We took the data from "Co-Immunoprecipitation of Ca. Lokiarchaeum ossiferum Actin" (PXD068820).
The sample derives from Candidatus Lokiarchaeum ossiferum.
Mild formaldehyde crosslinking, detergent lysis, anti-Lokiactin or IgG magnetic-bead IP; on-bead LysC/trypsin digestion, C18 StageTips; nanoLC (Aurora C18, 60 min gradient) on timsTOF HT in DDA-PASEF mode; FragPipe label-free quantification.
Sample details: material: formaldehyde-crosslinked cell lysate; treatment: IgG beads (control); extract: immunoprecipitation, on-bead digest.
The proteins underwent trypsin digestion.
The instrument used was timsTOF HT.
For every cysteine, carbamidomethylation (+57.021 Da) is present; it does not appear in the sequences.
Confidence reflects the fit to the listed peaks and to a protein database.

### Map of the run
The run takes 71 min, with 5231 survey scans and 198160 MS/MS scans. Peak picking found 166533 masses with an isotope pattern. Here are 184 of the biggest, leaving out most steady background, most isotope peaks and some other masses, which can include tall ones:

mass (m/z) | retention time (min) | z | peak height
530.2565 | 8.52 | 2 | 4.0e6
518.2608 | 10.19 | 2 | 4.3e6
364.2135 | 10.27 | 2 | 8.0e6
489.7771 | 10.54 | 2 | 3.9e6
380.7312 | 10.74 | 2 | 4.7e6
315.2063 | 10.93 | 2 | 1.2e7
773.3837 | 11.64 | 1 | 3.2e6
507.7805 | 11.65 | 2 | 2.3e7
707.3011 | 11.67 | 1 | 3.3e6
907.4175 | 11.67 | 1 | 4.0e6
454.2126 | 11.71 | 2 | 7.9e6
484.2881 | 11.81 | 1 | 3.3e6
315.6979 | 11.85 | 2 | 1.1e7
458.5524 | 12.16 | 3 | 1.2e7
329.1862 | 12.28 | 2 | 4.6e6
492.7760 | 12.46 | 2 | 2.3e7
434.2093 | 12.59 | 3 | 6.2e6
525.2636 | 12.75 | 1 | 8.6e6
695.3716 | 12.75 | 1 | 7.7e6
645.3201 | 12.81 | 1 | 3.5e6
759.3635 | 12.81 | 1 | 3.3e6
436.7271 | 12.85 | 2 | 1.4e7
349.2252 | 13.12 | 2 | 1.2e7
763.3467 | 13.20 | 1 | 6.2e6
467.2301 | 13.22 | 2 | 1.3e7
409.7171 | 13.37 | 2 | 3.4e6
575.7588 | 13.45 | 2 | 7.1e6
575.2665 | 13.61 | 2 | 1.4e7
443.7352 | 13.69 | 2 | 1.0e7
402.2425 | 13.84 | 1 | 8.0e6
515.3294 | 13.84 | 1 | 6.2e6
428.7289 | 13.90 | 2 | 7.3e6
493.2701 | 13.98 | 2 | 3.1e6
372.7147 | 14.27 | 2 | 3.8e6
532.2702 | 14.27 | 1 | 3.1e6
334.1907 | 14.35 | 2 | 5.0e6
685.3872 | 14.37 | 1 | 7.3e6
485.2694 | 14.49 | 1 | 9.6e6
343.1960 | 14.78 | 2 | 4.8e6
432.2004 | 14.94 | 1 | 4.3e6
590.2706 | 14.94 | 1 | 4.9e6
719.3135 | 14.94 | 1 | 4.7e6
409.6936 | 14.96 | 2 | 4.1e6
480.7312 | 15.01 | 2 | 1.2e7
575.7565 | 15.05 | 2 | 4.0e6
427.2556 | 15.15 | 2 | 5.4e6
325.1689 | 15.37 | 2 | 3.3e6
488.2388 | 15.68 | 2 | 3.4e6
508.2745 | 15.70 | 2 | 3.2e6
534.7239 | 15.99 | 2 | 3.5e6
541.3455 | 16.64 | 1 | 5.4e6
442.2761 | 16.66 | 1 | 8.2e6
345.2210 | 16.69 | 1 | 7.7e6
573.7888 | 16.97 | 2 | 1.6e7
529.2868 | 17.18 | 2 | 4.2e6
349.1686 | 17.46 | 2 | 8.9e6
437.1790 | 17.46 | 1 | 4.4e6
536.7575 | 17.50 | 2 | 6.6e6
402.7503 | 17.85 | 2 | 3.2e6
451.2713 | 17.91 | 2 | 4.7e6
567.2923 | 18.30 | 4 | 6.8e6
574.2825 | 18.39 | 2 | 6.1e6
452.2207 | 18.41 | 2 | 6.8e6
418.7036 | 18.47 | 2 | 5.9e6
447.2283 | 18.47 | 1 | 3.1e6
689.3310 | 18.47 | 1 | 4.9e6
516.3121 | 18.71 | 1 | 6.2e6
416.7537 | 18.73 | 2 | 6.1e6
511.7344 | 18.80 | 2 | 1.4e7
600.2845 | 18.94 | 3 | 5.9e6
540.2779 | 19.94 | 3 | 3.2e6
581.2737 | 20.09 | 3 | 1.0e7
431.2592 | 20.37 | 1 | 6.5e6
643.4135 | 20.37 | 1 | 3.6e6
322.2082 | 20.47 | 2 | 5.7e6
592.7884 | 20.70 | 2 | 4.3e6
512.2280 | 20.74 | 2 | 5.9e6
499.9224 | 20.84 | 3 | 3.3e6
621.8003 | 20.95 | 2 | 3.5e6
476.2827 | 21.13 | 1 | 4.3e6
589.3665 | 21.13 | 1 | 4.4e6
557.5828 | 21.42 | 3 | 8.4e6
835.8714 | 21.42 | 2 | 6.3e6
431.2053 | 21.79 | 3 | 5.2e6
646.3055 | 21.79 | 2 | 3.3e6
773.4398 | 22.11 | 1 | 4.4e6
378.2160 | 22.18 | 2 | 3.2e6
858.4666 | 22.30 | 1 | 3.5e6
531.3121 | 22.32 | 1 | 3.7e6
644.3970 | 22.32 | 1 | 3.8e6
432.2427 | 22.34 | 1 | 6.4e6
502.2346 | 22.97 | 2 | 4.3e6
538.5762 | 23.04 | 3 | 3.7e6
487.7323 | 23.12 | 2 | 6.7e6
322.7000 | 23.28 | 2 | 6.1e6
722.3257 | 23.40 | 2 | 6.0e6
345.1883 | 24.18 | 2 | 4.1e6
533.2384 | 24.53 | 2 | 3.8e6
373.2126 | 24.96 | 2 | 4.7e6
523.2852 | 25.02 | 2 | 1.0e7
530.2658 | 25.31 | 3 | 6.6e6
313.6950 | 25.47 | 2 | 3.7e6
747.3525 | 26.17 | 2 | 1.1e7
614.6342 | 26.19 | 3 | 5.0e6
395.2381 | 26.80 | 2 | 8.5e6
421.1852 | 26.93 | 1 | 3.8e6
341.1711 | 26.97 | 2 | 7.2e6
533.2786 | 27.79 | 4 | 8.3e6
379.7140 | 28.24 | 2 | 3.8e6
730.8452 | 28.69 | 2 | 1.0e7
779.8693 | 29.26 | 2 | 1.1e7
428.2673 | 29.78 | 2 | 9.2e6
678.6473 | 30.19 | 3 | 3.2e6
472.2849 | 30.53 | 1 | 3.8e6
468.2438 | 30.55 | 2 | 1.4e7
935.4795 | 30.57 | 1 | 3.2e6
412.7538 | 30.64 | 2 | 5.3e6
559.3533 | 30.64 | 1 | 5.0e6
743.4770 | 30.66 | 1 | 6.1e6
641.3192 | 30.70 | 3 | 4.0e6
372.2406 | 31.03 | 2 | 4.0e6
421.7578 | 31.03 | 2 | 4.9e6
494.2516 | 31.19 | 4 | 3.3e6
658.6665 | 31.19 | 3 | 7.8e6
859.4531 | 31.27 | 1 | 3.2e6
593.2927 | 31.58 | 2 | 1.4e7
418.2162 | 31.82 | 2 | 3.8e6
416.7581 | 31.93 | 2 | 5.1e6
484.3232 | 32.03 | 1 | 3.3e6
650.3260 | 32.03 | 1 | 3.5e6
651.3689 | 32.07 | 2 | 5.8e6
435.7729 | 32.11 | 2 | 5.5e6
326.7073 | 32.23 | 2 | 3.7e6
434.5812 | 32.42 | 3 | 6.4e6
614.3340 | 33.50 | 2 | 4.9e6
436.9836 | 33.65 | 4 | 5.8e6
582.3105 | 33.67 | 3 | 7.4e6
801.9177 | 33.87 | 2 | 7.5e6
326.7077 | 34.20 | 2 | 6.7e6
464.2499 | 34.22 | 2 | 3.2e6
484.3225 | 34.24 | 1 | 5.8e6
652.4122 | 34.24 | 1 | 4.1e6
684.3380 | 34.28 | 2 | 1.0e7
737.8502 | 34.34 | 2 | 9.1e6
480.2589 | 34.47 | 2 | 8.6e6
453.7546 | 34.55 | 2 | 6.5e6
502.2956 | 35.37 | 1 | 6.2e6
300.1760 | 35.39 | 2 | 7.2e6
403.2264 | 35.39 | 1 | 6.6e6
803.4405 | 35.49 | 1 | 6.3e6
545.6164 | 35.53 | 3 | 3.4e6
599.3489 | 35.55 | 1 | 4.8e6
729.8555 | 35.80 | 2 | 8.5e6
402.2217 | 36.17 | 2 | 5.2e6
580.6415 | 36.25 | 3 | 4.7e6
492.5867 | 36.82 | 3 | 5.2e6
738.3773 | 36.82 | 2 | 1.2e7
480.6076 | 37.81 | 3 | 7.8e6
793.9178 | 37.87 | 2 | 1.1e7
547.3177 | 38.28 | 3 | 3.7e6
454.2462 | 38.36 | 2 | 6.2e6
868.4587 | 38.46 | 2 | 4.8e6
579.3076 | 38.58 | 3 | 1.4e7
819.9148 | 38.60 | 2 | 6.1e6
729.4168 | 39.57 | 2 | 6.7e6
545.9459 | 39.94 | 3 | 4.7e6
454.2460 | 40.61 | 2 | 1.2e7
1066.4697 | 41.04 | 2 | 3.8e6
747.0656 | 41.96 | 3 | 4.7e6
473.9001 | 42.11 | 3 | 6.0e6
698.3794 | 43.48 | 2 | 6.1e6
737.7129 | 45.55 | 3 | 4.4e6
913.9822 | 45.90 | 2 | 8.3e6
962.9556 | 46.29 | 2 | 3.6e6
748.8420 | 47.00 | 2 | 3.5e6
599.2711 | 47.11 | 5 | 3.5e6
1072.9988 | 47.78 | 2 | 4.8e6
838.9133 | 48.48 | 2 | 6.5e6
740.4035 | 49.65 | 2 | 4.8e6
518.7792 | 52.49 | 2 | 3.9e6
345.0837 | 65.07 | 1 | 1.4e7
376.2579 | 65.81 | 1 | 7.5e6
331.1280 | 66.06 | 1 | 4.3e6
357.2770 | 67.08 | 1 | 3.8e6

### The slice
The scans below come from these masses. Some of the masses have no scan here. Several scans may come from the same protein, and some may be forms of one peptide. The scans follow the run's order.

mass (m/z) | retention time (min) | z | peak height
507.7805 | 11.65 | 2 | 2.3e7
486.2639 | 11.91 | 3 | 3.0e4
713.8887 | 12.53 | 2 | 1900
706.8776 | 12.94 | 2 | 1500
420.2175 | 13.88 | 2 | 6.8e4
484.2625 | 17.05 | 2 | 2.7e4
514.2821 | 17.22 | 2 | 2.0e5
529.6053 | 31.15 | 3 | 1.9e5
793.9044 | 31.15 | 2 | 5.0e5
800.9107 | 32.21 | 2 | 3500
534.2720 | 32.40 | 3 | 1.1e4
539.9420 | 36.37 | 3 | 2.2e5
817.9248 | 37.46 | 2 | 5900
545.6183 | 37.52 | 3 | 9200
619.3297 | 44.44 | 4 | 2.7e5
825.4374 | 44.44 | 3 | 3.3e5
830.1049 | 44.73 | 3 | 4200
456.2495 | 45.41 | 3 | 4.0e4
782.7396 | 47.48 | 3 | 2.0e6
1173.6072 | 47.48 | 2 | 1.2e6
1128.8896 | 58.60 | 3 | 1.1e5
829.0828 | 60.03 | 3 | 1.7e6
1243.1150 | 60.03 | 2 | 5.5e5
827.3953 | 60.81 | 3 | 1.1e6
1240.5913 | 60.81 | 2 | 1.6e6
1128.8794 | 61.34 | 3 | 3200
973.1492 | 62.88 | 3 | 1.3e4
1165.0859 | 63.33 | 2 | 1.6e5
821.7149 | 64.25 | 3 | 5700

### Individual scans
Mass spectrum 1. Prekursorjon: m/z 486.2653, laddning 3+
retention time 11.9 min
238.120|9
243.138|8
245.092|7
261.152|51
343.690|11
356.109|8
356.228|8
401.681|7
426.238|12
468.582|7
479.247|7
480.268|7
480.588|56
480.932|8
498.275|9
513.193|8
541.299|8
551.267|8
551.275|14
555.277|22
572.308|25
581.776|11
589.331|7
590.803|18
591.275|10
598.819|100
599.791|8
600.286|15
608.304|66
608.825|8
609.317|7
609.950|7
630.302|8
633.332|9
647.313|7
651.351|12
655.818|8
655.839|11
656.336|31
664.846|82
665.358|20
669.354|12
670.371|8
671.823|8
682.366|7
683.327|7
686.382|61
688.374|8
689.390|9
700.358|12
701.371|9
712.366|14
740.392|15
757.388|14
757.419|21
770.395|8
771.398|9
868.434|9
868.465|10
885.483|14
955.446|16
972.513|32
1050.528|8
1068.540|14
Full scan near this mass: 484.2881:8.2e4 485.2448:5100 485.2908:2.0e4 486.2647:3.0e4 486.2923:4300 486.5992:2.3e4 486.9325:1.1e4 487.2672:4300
Best match: KLNESQAPK(+14.02)ADNK - 0.65; alternatively KLNESQAPKAD(+14.02)NK - 0.25
The doubt is over which residue is modified.
Protein: Immunoglobulin G-binding protein A (spa, P38507, Staphylococcus aureus), a common contaminant
Peak identities for the leading candidate:
ion	m/z
y2	261.15
y5	589.33
y6	686.38
y6++	343.69
y7	757.42
y8	885.48
y9	972.51
y10++	551.28
y11++	608.30
y12++	664.85
b3	356.23
b4++	243.14
b5	572.31
b6	700.36
b7	771.40
b8	868.47
b10++	541.30
b11++	598.82
b12++	655.84
y6-NH3	669.35
y7-NH3	740.39
y11-NH3++	599.79
y12-NH3++	656.34
b5-NH3	555.28
b6-NH3	683.33
b12-NH3++	647.31
precursor-H2O+++	480.27
precursor-NH3+++	480.59

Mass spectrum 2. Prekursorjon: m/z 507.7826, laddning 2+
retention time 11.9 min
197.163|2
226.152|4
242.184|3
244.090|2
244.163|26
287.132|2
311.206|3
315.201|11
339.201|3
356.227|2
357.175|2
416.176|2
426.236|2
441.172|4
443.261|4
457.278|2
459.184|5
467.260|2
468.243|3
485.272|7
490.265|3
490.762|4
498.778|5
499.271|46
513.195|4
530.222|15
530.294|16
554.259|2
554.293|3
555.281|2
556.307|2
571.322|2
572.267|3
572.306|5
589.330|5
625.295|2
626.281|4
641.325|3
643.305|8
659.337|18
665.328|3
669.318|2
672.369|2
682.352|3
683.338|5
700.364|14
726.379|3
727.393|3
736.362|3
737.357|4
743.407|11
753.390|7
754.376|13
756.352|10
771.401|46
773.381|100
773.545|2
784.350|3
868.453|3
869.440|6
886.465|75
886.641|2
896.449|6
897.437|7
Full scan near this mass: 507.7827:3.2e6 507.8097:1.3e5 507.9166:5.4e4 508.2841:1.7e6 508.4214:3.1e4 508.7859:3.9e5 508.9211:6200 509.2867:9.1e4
Best match: KLNESQAPK - 0.99
Protein: Immunoglobulin G-binding protein A (spa, P38507, Staphylococcus aureus), a common contaminant
Peak identities:
ion	m/z
y2	244.16
y3	315.20
y4	443.26
y5	530.29
y6	659.34
y7	773.38
y8	886.47
b2	242.18
b3	356.23
b4	485.27
b5	572.31
b6	700.36
b7	771.40
b8	868.45
y4-NH3	426.24
y6-H2O	641.33
y7-NH3	756.35
y8-NH3	869.44
b3-NH3	339.20
b4-H2O	467.26
b4-NH3	468.24
b5-H2O	554.29
b5-NH3	555.28
b6-H2O	682.35
b6-NH3	683.34
b7-H2O	753.39
b7-NH3	754.38
a4	457.28
a6	672.37
a7	743.41
precursor-H2O++	498.78
precursor-NH3++	499.27
internal-NE	244.09
internal-LNE	357.18
internal-ESQA	416.18
internal-NESQ	459.18

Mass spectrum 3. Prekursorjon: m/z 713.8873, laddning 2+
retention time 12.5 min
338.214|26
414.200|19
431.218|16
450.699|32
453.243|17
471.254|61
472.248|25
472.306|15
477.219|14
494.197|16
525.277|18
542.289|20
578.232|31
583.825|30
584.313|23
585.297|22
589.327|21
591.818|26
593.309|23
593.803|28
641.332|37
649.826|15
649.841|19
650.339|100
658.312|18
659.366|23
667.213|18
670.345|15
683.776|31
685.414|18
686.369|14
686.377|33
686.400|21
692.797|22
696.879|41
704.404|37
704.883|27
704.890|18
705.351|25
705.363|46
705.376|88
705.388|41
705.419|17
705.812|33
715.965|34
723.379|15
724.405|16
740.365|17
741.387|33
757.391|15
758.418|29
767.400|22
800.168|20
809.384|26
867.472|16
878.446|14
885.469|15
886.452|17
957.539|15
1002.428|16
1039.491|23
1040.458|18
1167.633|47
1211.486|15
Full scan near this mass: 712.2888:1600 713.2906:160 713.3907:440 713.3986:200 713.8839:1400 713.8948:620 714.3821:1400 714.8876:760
Best match: KLNDAQAPK(+14.02)ADNK - 0.45; alternatively KLNDAQAPKAD(+14.02)NK - 0.35
The doubt is over which residue is modified.
Protein: Immunoglobulin G-binding protein A (spa, P38507, Staphylococcus aureus), a common contaminant, if the peptide is right
Peak identities for the leading candidate:
ion	m/z
y5	589.33
y6	686.38
y8	885.47
y12++	649.84
b4	471.25
b5	542.29
b6	670.35
b7	741.39
y8-H2O	867.47
y12-NH3++	641.33
b3-H2O	338.21
b4-H2O	453.24
b7-H2O	723.38
precursor-H2O++	704.88
precursor-NH3++	705.38

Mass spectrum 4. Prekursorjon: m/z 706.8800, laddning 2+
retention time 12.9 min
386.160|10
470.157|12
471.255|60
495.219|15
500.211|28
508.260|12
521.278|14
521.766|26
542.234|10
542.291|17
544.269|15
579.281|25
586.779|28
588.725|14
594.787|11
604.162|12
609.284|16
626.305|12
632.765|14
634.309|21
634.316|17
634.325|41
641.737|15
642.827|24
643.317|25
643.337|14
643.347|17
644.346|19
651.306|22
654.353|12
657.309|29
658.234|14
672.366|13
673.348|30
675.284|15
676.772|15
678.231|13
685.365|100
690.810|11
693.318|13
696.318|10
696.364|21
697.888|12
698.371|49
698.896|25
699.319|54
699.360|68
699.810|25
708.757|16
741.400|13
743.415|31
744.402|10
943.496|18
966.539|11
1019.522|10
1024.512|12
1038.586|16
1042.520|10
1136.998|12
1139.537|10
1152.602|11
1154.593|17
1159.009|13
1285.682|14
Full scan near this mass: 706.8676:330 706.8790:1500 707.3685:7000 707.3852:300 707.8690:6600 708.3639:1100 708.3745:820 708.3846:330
Best match: KLNDAQAPKADNK - 0.99
Protein: Immunoglobulin G-binding protein A (spa, P38507, Staphylococcus aureus), a common contaminant
Peak identities:
ion	m/z
y6	672.37
y7	743.42
y12++	642.83
b4	471.26
b5	542.29
b7	741.40
b9	966.54
b11	1152.60
y6-H2O	654.35
y12-NH3++	634.32
precursor-NH3++	698.37

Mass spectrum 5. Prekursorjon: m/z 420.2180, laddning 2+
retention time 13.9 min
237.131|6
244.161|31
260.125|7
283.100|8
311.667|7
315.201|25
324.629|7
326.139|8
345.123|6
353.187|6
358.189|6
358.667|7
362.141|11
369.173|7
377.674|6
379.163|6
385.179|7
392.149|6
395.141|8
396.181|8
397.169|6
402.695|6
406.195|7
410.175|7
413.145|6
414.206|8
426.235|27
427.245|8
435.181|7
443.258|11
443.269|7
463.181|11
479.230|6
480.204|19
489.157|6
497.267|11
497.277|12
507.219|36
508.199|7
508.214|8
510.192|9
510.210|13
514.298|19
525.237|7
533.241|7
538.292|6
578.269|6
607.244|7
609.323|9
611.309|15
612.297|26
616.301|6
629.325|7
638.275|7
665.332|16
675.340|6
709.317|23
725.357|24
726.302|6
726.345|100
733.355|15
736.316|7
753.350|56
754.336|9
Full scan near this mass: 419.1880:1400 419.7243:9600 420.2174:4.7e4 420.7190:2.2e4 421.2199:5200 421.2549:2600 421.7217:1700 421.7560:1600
Best match: unassigned

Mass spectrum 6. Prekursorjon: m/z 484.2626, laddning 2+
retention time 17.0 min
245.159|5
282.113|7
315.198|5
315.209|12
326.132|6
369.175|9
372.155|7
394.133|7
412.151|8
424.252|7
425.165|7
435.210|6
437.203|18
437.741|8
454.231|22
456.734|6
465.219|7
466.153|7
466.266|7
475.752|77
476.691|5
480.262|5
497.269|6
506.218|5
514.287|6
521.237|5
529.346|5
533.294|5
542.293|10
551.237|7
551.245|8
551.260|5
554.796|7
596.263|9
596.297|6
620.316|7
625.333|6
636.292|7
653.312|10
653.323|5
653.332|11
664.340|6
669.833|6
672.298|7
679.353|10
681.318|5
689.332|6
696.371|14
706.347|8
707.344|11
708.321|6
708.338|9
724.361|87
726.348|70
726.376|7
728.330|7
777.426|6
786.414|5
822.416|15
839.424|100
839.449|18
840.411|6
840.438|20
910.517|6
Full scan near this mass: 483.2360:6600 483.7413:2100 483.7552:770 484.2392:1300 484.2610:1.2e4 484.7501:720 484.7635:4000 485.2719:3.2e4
Best match: KLN(-17.03)DAQAPK - 0.55; alternatively KLNDAQ(-17.03)APK - 0.30
The doubt is over which residue is modified.
Protein: Immunoglobulin G-binding protein A (spa, P38507, Staphylococcus aureus), a common contaminant
Peak identities for the leading candidate:
ion	m/z
y3	315.20
y7	726.35
y8	839.42
b4	454.23
b6	653.32
b7	724.36
y5-NH3	497.27
y7-H2O	708.34
b4-NH3	437.20
b6-NH3	636.29
b7-H2O	706.35
b7-NH3	707.34
a6	625.33
a7	696.37
precursor-NH3++	475.75
internal-LN(-17.03)D	326.13

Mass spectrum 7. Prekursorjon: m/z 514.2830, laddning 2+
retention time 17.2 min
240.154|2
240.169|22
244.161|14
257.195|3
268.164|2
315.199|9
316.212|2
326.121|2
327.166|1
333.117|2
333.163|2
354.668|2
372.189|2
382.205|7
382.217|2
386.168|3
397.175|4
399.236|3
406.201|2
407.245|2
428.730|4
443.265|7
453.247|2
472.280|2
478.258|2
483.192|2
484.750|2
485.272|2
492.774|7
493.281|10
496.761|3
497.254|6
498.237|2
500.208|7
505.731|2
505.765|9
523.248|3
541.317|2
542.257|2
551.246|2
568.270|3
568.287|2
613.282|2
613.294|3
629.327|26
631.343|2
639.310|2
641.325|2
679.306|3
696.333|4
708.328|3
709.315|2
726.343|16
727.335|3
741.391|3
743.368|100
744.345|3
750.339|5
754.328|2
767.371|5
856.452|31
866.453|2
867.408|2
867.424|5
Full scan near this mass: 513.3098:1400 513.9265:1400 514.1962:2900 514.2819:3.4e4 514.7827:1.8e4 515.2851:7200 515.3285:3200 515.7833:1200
Best match: (+43.01)-KLNDAQAPK - 0.90
Protein: Immunoglobulin G-binding protein A (spa, P38507, Staphylococcus aureus), a common contaminant
Peak identities:
ion	m/z
y3	315.20
y4	443.27
y6	629.33
y7	743.37
y7++	372.19
y8	856.45
y8++	428.73
b3	399.24
y7-NH3	726.34
b2-NH3	268.16
b3-NH3	382.21
b5-NH3	568.27
b6-NH3	696.33
b7-NH3	767.37
a2	257.20
precursor-NH3++	505.77
internal-DAQA	386.17

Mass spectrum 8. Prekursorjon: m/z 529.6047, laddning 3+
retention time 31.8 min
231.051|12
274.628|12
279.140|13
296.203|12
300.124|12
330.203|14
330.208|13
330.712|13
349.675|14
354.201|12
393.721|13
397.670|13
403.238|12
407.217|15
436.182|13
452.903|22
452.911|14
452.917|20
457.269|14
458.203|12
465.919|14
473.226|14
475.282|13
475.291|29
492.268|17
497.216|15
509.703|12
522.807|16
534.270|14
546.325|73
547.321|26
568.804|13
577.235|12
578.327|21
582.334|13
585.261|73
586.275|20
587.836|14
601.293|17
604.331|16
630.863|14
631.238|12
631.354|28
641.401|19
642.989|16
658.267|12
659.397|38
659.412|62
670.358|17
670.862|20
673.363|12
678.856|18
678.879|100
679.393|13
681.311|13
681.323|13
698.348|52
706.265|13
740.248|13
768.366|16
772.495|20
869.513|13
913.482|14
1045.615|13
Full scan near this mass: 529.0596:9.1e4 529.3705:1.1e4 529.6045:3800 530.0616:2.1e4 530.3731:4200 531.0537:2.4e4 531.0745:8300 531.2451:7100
Best match: DDPSQSANLLAEAKK - 0.90
Protein: Immunoglobulin G-binding protein A (spa, P38507, Staphylococcus aureus), a common contaminant
Peak identities:
ion	m/z
y4	475.29
y5	546.33
y6	659.41
y6++	330.21
y7	772.50
y10++	522.81
y13++	678.88
y6-H2O	641.40
y8-NH3	869.51
y11-NH3++	578.33
internal-PSQSAN	585.26

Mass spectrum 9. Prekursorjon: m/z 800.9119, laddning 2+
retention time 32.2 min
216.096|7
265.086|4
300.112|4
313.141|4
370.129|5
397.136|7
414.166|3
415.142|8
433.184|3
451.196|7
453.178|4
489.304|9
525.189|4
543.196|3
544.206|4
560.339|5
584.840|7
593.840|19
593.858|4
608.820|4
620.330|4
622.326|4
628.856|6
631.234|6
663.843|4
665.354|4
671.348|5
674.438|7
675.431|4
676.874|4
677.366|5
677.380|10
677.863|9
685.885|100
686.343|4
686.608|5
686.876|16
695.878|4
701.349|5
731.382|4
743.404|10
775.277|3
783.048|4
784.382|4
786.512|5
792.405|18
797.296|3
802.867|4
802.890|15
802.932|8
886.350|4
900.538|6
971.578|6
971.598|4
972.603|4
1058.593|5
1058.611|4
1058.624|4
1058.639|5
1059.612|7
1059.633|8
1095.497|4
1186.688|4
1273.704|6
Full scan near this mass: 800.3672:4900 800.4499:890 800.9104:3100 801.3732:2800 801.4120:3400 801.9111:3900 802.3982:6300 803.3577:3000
Best match: DDPSQSANLLAEAK(+14.02)K - 0.50; alternatively DDPSQSANLLAE(+14.02)AKK - 0.35
The doubt is over which residue is modified.
Protein: Immunoglobulin G-binding protein A (spa, P38507, Staphylococcus aureus), a common contaminant
Peak identities for the leading candidate:
ion	m/z
y4	489.30
y5	560.34
y7	786.51
y8	900.54
y9	971.60
y10	1058.62
y11	1186.69
y11++	593.84
y12	1273.70
y13++	685.89
y14++	743.40
b4	415.14
b5	543.20
y11-H2O++	584.84
y12-NH3++	628.86
y13-H2O++	676.87
y13-NH3++	677.37
b4-H2O	397.14
b5-H2O	525.19
b8-H2O	797.30
b11-NH3	1095.50
precursor-NH3++	792.41
internal-SQ	216.10
y9 M+1	972.60

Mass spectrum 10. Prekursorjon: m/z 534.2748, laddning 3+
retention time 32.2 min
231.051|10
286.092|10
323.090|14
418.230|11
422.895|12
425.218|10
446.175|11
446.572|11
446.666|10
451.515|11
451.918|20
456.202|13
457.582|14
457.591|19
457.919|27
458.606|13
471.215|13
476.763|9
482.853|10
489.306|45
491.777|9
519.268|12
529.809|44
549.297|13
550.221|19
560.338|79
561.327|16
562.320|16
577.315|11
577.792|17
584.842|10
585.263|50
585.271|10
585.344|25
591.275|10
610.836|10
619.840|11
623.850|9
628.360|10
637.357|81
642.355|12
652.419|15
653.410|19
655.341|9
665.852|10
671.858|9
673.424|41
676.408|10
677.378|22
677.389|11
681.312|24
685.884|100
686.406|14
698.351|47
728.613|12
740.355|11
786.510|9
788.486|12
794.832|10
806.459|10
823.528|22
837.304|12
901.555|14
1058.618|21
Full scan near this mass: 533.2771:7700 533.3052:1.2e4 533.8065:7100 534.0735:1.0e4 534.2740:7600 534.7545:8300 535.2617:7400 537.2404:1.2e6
Best match: DDPSQSANLLAEAK(+14.02)K - 0.50; alternatively DDPSQSANLLAE(+14.02)AKK - 0.35
The doubt is over which residue is modified.
Protein: Immunoglobulin G-binding protein A (spa, P38507, Staphylococcus aureus), a common contaminant
Peak identities for the leading candidate:
ion	m/z
y4	489.31
y5	560.34
y6	673.42
y7	786.51
y10	1058.62
y10++	529.81
y12++	637.36
y13++	685.88
y13+++	457.59
y11-H2O++	584.84
y12-H2O++	628.36
y13-NH3++	677.38
internal-PSQSA	471.22
internal-PSQSAN	585.26

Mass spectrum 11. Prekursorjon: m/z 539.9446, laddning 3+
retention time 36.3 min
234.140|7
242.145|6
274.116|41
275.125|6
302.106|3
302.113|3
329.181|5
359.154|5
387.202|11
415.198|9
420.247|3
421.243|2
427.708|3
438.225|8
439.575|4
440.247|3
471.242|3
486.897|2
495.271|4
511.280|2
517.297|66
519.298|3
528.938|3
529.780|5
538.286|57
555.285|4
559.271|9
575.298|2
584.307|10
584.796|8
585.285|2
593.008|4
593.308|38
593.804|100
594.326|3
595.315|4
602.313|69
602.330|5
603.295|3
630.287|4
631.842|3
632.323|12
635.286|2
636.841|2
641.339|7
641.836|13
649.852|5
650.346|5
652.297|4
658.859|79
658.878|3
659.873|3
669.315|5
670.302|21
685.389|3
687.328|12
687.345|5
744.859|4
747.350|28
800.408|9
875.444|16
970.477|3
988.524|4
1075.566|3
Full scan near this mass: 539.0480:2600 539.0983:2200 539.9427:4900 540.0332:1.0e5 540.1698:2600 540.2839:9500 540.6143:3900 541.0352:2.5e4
Best match: none found

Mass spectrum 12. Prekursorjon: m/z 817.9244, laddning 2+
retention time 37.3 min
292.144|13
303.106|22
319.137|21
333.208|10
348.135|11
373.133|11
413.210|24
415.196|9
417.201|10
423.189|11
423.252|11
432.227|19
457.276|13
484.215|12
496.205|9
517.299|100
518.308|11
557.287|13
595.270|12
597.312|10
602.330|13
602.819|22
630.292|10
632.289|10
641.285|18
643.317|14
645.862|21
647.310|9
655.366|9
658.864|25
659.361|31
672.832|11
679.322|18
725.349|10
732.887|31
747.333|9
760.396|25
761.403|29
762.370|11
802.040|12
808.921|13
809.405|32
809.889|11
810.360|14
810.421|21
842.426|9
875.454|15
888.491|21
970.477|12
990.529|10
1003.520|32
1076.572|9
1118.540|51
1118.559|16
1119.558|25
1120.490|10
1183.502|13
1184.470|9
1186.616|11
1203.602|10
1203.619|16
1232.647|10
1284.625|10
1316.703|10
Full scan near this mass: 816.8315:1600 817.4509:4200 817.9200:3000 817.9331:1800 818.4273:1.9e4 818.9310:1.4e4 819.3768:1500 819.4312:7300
Best match: NGFIQSLKDDPSVSK - 0.99
Protein: Immunoglobulin G-binding protein A (spa, P38507, Staphylococcus aureus), a common contaminant
Peak identities:
ion	m/z
y3	333.21
y5	517.30
y8	875.45
y11	1203.62
y12	1316.70
y12++	658.86
b3	319.14
b4	432.23
b6	647.31
b7	760.40
b8	888.49
b9	1003.52
b10	1118.54
y11-NH3	1186.62
b4-NH3	415.20
b6-NH3	630.29
b12-H2O	1284.63
b12-NH3++	643.32
precursor-H2O++	808.92
precursor-NH3++	809.41
internal-QSLK	457.28
y12++ M+1	659.36

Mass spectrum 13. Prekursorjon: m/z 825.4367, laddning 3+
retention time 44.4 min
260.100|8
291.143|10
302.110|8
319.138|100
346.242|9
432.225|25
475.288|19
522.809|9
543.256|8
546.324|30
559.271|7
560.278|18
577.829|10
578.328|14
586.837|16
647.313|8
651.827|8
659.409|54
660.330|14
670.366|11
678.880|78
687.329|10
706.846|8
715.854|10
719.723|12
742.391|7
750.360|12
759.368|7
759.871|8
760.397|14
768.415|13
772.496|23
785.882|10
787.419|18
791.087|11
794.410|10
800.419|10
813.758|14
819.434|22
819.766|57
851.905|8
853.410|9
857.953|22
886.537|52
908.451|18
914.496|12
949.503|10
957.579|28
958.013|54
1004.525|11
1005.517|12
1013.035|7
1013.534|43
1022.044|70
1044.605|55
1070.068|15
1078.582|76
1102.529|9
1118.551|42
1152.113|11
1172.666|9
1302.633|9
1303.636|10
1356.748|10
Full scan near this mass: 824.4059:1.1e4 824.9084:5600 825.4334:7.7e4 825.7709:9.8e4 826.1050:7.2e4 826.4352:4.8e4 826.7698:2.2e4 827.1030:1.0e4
Against scan 8, this peptide measures about 887.50 Da heavier. Recurring here: that scan's y4, y5, y6, y7, y10++ and y13++.
Best match: NGFIQSLKDDPSQSANLLAEAKK - 0.99
Protein: Immunoglobulin G-binding protein A (spa, P38507, Staphylococcus aureus), a common contaminant
Peak identities:
ion	m/z
y3	346.24
y4	475.29
y5	546.32
y6	659.41
y7	772.50
y8	886.54
y9	957.58
y10	1044.61
y10++	522.81
y11	1172.67
y11++	586.84
y13	1356.75
y13++	678.88
y16++	857.95
y17++	914.50
y18++	958.01
y19++	1022.04
y20++	1078.58
y21++	1152.11
y21+++	768.42
y22+++	787.42
b3	319.14
b4	432.23
b5	560.28
b6	647.31
b7	760.40
b10	1118.55
b12	1302.63
b12++	651.83
b13++	715.85
b14++	759.37
b16++	851.91
b17++	908.45
y11-H2O++	577.83
y11-NH3++	578.33
y13-NH3++	670.37
y18-NH3++	949.50
y19-H2O++	1013.04
y19-NH3++	1013.53
y20-NH3++	1070.07
b3-NH3	302.11
b5-NH3	543.26
b7-H2O	742.39
b13-H2O++	706.85
b14-H2O++	750.36
b15-H2O++	785.88
a3	291.14
precursor-H2O+++	819.43
precursor-NH3+++	819.77
b14++ M+1	759.87
b12 M+1	1303.64

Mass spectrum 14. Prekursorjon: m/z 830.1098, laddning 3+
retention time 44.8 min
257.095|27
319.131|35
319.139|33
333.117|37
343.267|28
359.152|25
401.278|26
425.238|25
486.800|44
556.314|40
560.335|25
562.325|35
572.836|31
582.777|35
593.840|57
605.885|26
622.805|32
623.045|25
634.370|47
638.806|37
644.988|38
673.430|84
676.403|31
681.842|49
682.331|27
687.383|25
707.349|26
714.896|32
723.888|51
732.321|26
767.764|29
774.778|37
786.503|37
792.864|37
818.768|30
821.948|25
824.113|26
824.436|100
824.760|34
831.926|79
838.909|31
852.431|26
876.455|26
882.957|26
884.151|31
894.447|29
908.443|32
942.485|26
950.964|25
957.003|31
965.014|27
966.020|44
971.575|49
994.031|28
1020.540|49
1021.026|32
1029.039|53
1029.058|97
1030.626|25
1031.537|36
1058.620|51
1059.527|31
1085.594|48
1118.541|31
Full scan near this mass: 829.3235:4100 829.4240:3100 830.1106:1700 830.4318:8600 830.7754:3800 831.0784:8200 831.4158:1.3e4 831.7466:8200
Best match: NGFIQSLKDDPSQSANLLAEAK(+14.02)K - 0.20; alternatively NGFIQSLKDDPSQSANLLAE(+14.02)AKK - 0.15
The doubt is over which residue is modified.
Protein: Immunoglobulin G-binding protein A (spa, P38507, Staphylococcus aureus), a common contaminant, if the peptide is right
Peak identities for the leading candidate:
ion	m/z
y5	560.34
y6	673.43
y7	786.50
y9	971.58
y10	1058.62
y11++	593.84
y18++	965.01
y19++	1029.04
y20++	1085.59
b3	319.14
b10	1118.54
b17++	908.44
y19-NH3++	1020.54
precursor-H2O+++	824.11
precursor-NH3+++	824.44
internal-KDD	359.15

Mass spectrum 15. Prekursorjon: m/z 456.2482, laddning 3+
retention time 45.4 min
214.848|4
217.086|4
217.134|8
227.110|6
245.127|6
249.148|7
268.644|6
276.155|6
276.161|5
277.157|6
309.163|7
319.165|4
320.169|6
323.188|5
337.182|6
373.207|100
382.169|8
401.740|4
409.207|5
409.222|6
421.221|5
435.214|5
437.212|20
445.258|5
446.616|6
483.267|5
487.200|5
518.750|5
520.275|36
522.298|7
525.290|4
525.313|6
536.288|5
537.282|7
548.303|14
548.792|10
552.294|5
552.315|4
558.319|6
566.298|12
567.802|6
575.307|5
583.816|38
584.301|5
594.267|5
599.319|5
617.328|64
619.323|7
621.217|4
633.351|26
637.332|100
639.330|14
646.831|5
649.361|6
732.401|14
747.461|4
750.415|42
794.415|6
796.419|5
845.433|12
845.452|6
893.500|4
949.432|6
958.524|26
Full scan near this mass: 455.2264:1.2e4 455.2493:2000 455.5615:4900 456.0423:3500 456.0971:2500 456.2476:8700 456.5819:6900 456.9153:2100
Best match: TTNKITADLFSR - 0.45
Protein: Uncharacterized protein (NEF87_003762, A0ABY6HVD2), if the peptide is right
Peak identities:
ion	m/z
y3	409.22
y4	522.30
y5	637.33
y5++	319.17
y11++	633.35
b5	558.32
b8	845.43
b9	958.52
y2-NH3	245.13
y5-H2O	619.32

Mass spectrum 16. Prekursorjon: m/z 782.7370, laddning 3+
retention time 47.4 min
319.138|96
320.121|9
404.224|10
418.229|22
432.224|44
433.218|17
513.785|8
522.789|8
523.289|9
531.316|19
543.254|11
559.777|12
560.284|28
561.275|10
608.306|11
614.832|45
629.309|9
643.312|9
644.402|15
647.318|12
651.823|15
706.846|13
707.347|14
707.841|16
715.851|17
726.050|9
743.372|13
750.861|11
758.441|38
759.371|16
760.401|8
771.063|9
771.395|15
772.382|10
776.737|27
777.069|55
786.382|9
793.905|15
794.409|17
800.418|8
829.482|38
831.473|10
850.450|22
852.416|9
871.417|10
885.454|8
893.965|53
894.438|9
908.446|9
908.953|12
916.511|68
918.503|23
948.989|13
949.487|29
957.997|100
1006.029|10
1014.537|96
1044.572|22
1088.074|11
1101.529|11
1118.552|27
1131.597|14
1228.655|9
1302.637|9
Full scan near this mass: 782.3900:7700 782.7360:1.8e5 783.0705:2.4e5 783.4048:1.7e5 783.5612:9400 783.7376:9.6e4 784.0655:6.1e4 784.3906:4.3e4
Relative to scan 13, the neutral mass is about 128.10 Da lighter. Shared peaks include scan 13's b6, b7, b10, b12, b12++, b13++, b14++ and b17++. Shifted by that mass: that scan's y5 to 418.23 (y4 here), y6 to 531.32 (y5 here), y7 to 644.40 (y6 here), y8 to 758.44 (y7 here), y9 to 829.48 (y8 here).
Best match: NGFIQSLKDDPSQSANLLAEAK - 0.99
Protein: Immunoglobulin G-binding protein A (spa, P38507, Staphylococcus aureus), a common contaminant
Peak identities:
ion	m/z
y4	418.23
y5	531.32
y6	644.40
y7	758.44
y8	829.48
y9	916.51
y10	1044.57
y10++	522.79
y11	1131.60
y12	1228.66
y12++	614.83
y15++	793.91
y16++	850.45
y17++	893.97
y18++	958.00
y19++	1014.54
y20++	1088.07
b3	319.14
b4	432.22
b5	560.28
b6	647.32
b7	760.40
b10	1118.55
b10++	559.78
b11++	608.31
b12	1302.64
b12++	651.82
b13++	715.85
b14++	759.37
b17++	908.45
y10-H2O++	513.79
y17-NH3++	885.45
y18-H2O++	948.99
y18-NH3++	949.49
y19-NH3++	1006.03
b5-NH3	543.25
b6-H2O	629.31
b7-NH3	743.37
b10-NH3	1101.53
b12-NH3++	643.31
b13-H2O++	706.85
b14-NH3++	750.86
b15-NH3++	786.38
precursor-H2O+++	776.74
precursor-NH3+++	777.07
y10++ M+1	523.29
b13-H2O++ M+1	707.35
y15++ M+1	794.41
b17++ M+1	908.95

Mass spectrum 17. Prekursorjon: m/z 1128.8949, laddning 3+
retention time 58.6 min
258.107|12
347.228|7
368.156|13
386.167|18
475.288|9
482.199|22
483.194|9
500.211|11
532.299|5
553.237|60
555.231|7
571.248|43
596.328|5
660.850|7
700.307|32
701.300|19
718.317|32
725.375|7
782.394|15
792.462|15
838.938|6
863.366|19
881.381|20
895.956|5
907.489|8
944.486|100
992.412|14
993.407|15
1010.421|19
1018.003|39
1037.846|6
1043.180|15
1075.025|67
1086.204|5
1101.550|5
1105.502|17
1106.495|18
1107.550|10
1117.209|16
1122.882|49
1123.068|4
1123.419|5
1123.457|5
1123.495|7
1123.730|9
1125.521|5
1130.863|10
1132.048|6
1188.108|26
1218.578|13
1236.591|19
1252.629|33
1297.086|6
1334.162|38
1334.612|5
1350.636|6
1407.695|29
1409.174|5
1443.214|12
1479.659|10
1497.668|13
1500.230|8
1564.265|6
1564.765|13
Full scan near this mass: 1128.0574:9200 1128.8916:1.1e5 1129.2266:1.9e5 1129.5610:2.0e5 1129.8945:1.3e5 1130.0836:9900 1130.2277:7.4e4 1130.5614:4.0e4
Best match: EQQNAFYEILNM(+15.99)PNLNEEQRN(+0.98)GFIQSLK - 0.90
Protein: Immunoglobulin G-binding protein A (spa, P38507, Staphylococcus aureus), a common contaminant
Peak identities:
ion	m/z
y3	347.23
y4	475.29
y7	792.46
y8	907.49
y9++	532.30
y10++	596.33
y11++	660.85
y12++	725.38
y13++	782.39
y14++	838.94
y15++	895.96
y16++	944.49
y17++	1018.00
y18++	1075.03
y20++	1188.11
y21++	1252.63
y22++	1334.16
y23++	1407.70
y24++	1443.21
y25++	1500.23
y26++	1564.27
y26+++	1043.18
b2	258.11
b3	386.17
b4	500.21
b5	571.25
b6	718.32
b7	881.38
b8	1010.42
b10	1236.59
b11	1350.64
b12	1497.67
b21++	1297.09
b3-H2O	368.16
b4-H2O	482.20
b5-H2O	553.24
b6-H2O	700.31
b7-H2O	863.37
b8-H2O	992.41
b9-H2O	1105.50
b10-H2O	1218.58
b12-H2O	1479.66
precursor-CH4SO+++	1107.55
precursor-H2O+++	1122.88
b8-H2O M+1	993.41
b9-H2O M+1	1106.50
y26++ M+1	1564.77

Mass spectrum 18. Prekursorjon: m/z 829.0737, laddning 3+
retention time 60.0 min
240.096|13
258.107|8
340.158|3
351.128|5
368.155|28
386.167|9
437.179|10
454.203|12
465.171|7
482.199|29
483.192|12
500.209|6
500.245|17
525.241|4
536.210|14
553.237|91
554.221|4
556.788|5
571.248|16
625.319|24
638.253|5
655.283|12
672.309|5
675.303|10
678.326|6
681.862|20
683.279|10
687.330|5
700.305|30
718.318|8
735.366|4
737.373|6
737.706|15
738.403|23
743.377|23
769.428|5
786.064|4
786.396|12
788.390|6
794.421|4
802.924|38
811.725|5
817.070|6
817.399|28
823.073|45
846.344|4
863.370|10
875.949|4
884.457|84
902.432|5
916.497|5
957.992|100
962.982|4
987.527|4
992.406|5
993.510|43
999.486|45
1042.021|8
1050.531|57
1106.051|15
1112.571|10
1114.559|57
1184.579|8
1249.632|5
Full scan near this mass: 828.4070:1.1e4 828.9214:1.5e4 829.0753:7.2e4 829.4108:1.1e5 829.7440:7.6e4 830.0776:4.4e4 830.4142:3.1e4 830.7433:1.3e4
Best match: EQQNAFYEILHLPNLNEEQR - 0.99
Protein: Immunoglobulin G-binding protein A (spa, P38507, Staphylococcus aureus), a common contaminant
Peak identities:
ion	m/z
y5	675.30
y6	788.39
y7	902.43
y8	999.49
y8++	500.25
y9	1112.57
y9++	556.79
y10	1249.63
y10++	625.32
y11++	681.86
y12++	738.40
y13++	802.92
y14++	884.46
y15++	957.99
y16++	993.51
y17++	1050.53
y18++	1114.56
y18+++	743.38
y19+++	786.06
b2	258.11
b3	386.17
b4	500.21
b5	571.25
b6	718.32
b11++	687.33
b16++	962.98
y14-NH3++	875.95
y17-NH3++	1042.02
y18-NH3++	1106.05
b2-H2O	240.10
b3-H2O	368.16
b4-H2O	482.20
b5-H2O	553.24
b5-NH3	554.22
b6-H2O	700.31
b7-H2O	863.37
b8-H2O	992.41
b11-H2O++	678.33
precursor-H2O+++	823.07

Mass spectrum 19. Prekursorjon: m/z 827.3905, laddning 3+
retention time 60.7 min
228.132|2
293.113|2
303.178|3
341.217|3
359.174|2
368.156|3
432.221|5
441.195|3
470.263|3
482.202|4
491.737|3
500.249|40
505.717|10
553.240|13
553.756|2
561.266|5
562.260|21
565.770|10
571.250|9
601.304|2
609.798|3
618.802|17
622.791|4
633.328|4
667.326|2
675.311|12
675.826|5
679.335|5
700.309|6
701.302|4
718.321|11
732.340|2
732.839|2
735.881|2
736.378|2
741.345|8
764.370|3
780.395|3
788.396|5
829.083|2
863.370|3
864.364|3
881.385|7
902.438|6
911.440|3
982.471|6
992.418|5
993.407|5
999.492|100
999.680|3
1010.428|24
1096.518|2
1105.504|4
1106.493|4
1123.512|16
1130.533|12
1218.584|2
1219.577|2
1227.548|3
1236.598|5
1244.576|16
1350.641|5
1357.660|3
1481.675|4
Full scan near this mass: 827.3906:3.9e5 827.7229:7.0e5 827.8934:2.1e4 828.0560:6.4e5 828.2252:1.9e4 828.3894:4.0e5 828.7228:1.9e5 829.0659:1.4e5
Compared with scan 17, the neutral mass is about 904.51 Da lighter. Shared peaks include scan 17's b5, b6, b7, b8, b10 and b11.
Best match: EQQNAFYEILNMPNLNEEQR - 0.98
Protein: Immunoglobulin G-binding protein A (spa, P38507, Staphylococcus aureus), a common contaminant
Peak identities:
ion	m/z
y2	303.18
y3	432.22
y4	561.27
y5	675.31
y6	788.40
y7	902.44
y8	999.49
y8++	500.25
y9	1130.53
y9++	565.77
y10	1244.58
y10++	622.79
y11	1357.66
y11++	679.34
y12++	735.88
b5	571.25
b6	718.32
b7	881.39
b8	1010.43
b9	1123.51
b10	1236.60
b11	1350.64
b12	1481.68
y8-NH3	982.47
y8-NH3++	491.74
y10-NH3	1227.55
b3-H2O	368.16
b4-H2O	482.20
b5-H2O	553.24
b6-H2O	700.31
b7-H2O	863.37
b7-NH3	864.36
b8-H2O	992.42
b8-NH3	993.41
b9-H2O	1105.50
b9-NH3	1106.49
b10-H2O	1218.58
b10-NH3	1219.58
internal-YE	293.11
internal-LNM	359.17
internal-EILN	470.26
y12++ M+1	736.38

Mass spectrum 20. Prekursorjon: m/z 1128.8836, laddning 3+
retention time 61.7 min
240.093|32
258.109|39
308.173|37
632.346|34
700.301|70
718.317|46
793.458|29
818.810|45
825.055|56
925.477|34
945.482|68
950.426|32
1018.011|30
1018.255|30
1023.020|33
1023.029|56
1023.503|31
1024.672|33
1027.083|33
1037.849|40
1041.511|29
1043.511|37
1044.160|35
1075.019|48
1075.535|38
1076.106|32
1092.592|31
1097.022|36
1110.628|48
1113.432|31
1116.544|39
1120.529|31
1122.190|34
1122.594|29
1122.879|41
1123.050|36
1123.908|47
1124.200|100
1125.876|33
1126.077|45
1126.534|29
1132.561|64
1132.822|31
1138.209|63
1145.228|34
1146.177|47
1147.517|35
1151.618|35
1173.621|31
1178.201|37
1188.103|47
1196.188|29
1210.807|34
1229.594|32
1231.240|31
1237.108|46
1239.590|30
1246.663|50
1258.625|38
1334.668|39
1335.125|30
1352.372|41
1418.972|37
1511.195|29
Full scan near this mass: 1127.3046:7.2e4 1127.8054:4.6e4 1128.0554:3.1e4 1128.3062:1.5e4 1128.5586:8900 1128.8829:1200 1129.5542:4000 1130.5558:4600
Best match: EQQNAFYEILNM(+15.99)PNLNEEQRN(+0.98)GFIQSLK - 0.25; alternatively EQQNAFYEILNM(+15.99)PNLNEEQRNGFIQ(+0.98)SLK - 0.05; alternatively EQQNAFYEILNM(+15.99)PN(+0.98)LNEEQRNGFIQSLK - 0.05
The doubt is over which residue is modified.
Protein: Immunoglobulin G-binding protein A (spa, P38507, Staphylococcus aureus), a common contaminant, if the peptide is right
Peak identities for the leading candidate:
ion	m/z
y17++	1018.01
y18++	1075.02
y20++	1188.10
b2	258.11
b6	718.32
b20++	1239.59
y10-H2O	1173.62
y19-NH3++	1123.05
b6-H2O	700.30
b25-NH3++	1511.20
precursor-H2O+++	1122.88

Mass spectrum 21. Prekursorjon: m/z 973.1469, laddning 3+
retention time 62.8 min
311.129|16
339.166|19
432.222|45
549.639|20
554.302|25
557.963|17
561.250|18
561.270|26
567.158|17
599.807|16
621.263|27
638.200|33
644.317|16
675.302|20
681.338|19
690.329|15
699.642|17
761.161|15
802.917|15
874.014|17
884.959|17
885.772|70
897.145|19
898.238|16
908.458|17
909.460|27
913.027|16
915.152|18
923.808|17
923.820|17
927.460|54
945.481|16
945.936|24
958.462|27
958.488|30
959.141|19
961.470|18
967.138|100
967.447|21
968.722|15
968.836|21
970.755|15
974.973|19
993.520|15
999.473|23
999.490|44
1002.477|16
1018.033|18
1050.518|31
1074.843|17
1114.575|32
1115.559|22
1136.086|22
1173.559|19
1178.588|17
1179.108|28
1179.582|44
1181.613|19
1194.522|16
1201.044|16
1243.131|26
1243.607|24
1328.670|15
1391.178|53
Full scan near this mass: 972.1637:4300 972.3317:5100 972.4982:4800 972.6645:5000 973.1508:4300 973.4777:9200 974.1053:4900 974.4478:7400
Best match: (+43.01)-FNKEQQNAFYEILHLPNLNEEQR - 0.30; alternatively FNK(+43.01)EQQNAFYEILHLPNLNEEQR - 0.05
The doubt is over which residue is modified.
Protein: Immunoglobulin G-binding protein A (spa, P38507, Staphylococcus aureus), a common contaminant, if the peptide is right
Peak identities for the leading candidate:
ion	m/z
y3	432.22
y4	561.27
y5	675.30
y8	999.49
y13++	802.92
y16++	993.52
y17++	1050.52
y18++	1114.58
y19++	1178.59
y20++	1243.13
b5	690.33
b19++	1179.11
b20++	1243.61
precursor-H2O+++	967.14

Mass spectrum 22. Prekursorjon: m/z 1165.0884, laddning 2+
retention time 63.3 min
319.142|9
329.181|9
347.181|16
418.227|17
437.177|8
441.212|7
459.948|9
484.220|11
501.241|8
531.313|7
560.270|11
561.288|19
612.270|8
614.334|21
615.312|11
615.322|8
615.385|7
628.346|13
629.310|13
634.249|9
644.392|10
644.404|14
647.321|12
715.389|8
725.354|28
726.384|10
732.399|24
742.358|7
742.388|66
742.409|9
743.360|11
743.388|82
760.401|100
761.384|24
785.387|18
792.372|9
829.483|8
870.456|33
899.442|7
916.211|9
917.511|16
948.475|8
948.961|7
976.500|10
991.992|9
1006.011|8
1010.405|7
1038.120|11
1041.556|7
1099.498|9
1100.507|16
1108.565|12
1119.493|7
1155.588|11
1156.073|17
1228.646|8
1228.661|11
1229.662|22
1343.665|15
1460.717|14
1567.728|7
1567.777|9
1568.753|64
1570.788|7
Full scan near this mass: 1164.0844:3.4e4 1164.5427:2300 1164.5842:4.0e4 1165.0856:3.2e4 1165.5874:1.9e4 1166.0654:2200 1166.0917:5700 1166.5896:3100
Best match: not identified

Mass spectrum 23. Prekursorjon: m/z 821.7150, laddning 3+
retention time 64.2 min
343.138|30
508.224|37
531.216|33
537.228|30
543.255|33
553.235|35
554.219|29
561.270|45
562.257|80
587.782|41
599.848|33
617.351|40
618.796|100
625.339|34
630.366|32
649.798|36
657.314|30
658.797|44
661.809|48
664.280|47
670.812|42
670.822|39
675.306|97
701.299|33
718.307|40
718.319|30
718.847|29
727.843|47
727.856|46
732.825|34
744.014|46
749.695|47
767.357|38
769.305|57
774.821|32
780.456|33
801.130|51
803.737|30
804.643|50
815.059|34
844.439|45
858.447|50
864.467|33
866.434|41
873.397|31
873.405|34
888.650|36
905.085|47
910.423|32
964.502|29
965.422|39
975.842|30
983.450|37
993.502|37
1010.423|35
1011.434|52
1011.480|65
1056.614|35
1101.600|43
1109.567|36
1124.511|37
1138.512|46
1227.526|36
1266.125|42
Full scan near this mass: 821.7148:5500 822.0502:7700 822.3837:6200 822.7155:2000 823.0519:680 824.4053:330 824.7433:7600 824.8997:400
Best match: EQQNAFYEILN(-17.03)MPNLNEEQR - 0.20; alternatively EQQNAFYEILNMPN(-17.03)LNEEQR - 0.15
The doubt is over which residue is modified.
Protein: Immunoglobulin G-binding protein A (spa, P38507, Staphylococcus aureus), a common contaminant, if the peptide is right
Peak identities for the leading candidate:
ion	m/z
y4	561.27
y5	675.31
y10	1227.53
y11++	670.81
y14++	873.41
b6	718.32
b8	1010.42
y4-H2O	543.26
y11-H2O++	661.81
y12-NH3++	718.85
b5-H2O	553.24
b5-NH3	554.22
b6-NH3	701.30

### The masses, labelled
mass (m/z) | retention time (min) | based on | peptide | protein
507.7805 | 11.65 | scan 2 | KLNESQAPK | spa of Staphylococcus aureus, a contaminant
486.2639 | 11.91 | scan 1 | KLNESQAPK(+14.02)ADNK (site uncertain) | spa of Staphylococcus aureus, a contaminant
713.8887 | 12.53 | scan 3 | KLNDAQAPK(+14.02)ADNK (only a guess) | spa of Staphylococcus aureus, a contaminant, if the peptide is right
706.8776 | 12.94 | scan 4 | KLNDAQAPKADNK | spa of Staphylococcus aureus, a contaminant
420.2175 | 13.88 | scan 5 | no label | -
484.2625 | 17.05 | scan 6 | KLN(-17.03)DAQAPK (site uncertain) | spa of Staphylococcus aureus, a contaminant
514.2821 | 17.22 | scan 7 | (+43.01)-KLNDAQAPK | spa of Staphylococcus aureus, a contaminant
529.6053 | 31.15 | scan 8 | DDPSQSANLLAEAKK | spa of Staphylococcus aureus, a contaminant
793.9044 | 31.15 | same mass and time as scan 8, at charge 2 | DDPSQSANLLAEAKK | spa of Staphylococcus aureus, a contaminant
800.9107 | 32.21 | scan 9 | DDPSQSANLLAEAK(+14.02)K (site uncertain) | spa of Staphylococcus aureus, a contaminant
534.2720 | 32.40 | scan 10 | DDPSQSANLLAEAK(+14.02)K (site uncertain) | spa of Staphylococcus aureus, a contaminant
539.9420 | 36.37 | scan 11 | no label | -
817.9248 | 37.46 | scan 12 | NGFIQSLKDDPSVSK | spa of Staphylococcus aureus, a contaminant
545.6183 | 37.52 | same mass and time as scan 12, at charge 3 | NGFIQSLKDDPSVSK | spa of Staphylococcus aureus, a contaminant
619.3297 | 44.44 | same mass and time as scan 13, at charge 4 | NGFIQSLKDDPSQSANLLAEAKK | spa of Staphylococcus aureus, a contaminant
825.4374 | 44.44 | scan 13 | NGFIQSLKDDPSQSANLLAEAKK | spa of Staphylococcus aureus, a contaminant
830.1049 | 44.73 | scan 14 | NGFIQSLKDDPSQSANLLAEAK(+14.02)K (only a guess) | spa of Staphylococcus aureus, a contaminant, if the peptide is right
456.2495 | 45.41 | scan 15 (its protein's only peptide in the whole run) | TTNKITADLFSR (only a guess) | Uncharacterized protein (A0ABY6HVD2), if the peptide is right (rests on one peptide)
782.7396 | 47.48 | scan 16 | NGFIQSLKDDPSQSANLLAEAK | spa of Staphylococcus aureus, a contaminant
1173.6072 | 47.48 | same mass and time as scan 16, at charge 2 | NGFIQSLKDDPSQSANLLAEAK | spa of Staphylococcus aureus, a contaminant
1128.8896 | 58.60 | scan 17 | EQQNAFYEILNM(+15.99)PNLNEEQRN(+0.98)GFIQSLK | spa of Staphylococcus aureus, a contaminant
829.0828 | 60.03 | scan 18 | EQQNAFYEILHLPNLNEEQR | spa of Staphylococcus aureus, a contaminant
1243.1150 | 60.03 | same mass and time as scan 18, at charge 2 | EQQNAFYEILHLPNLNEEQR | spa of Staphylococcus aureus, a contaminant
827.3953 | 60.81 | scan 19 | EQQNAFYEILNMPNLNEEQR | spa of Staphylococcus aureus, a contaminant
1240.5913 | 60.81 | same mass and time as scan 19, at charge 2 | EQQNAFYEILNMPNLNEEQR | spa of Staphylococcus aureus, a contaminant
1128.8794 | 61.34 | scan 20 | EQQNAFYEILNM(+15.99)PNLNEEQRN(+0.98)GFIQSLK (only a guess) | spa of Staphylococcus aureus, a contaminant, if the peptide is right
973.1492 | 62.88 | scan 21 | (+43.01)-FNKEQQNAFYEILHLPNLNEEQR (only a guess) | spa of Staphylococcus aureus, a contaminant, if the peptide is right
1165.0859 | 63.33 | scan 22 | no label | -
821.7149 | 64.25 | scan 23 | EQQNAFYEILN(-17.03)MPNLNEEQR (only a guess) | spa of Staphylococcus aureus, a contaminant, if the peptide is right

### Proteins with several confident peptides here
- Scans 1, 2, 4, 6, 7, 8, 9, 10, 12, 13, 16, 17, 18 and 19: 11 peptides of Immunoglobulin G-binding protein A (spa, P38507, Staphylococcus aureus), a common contaminant. These scans cover residues 145-153, 161-215, 219-238, 261-273 and 297-311 of its 508 residues. Scans 3, 14, 20, 21 and 23 may belong here too.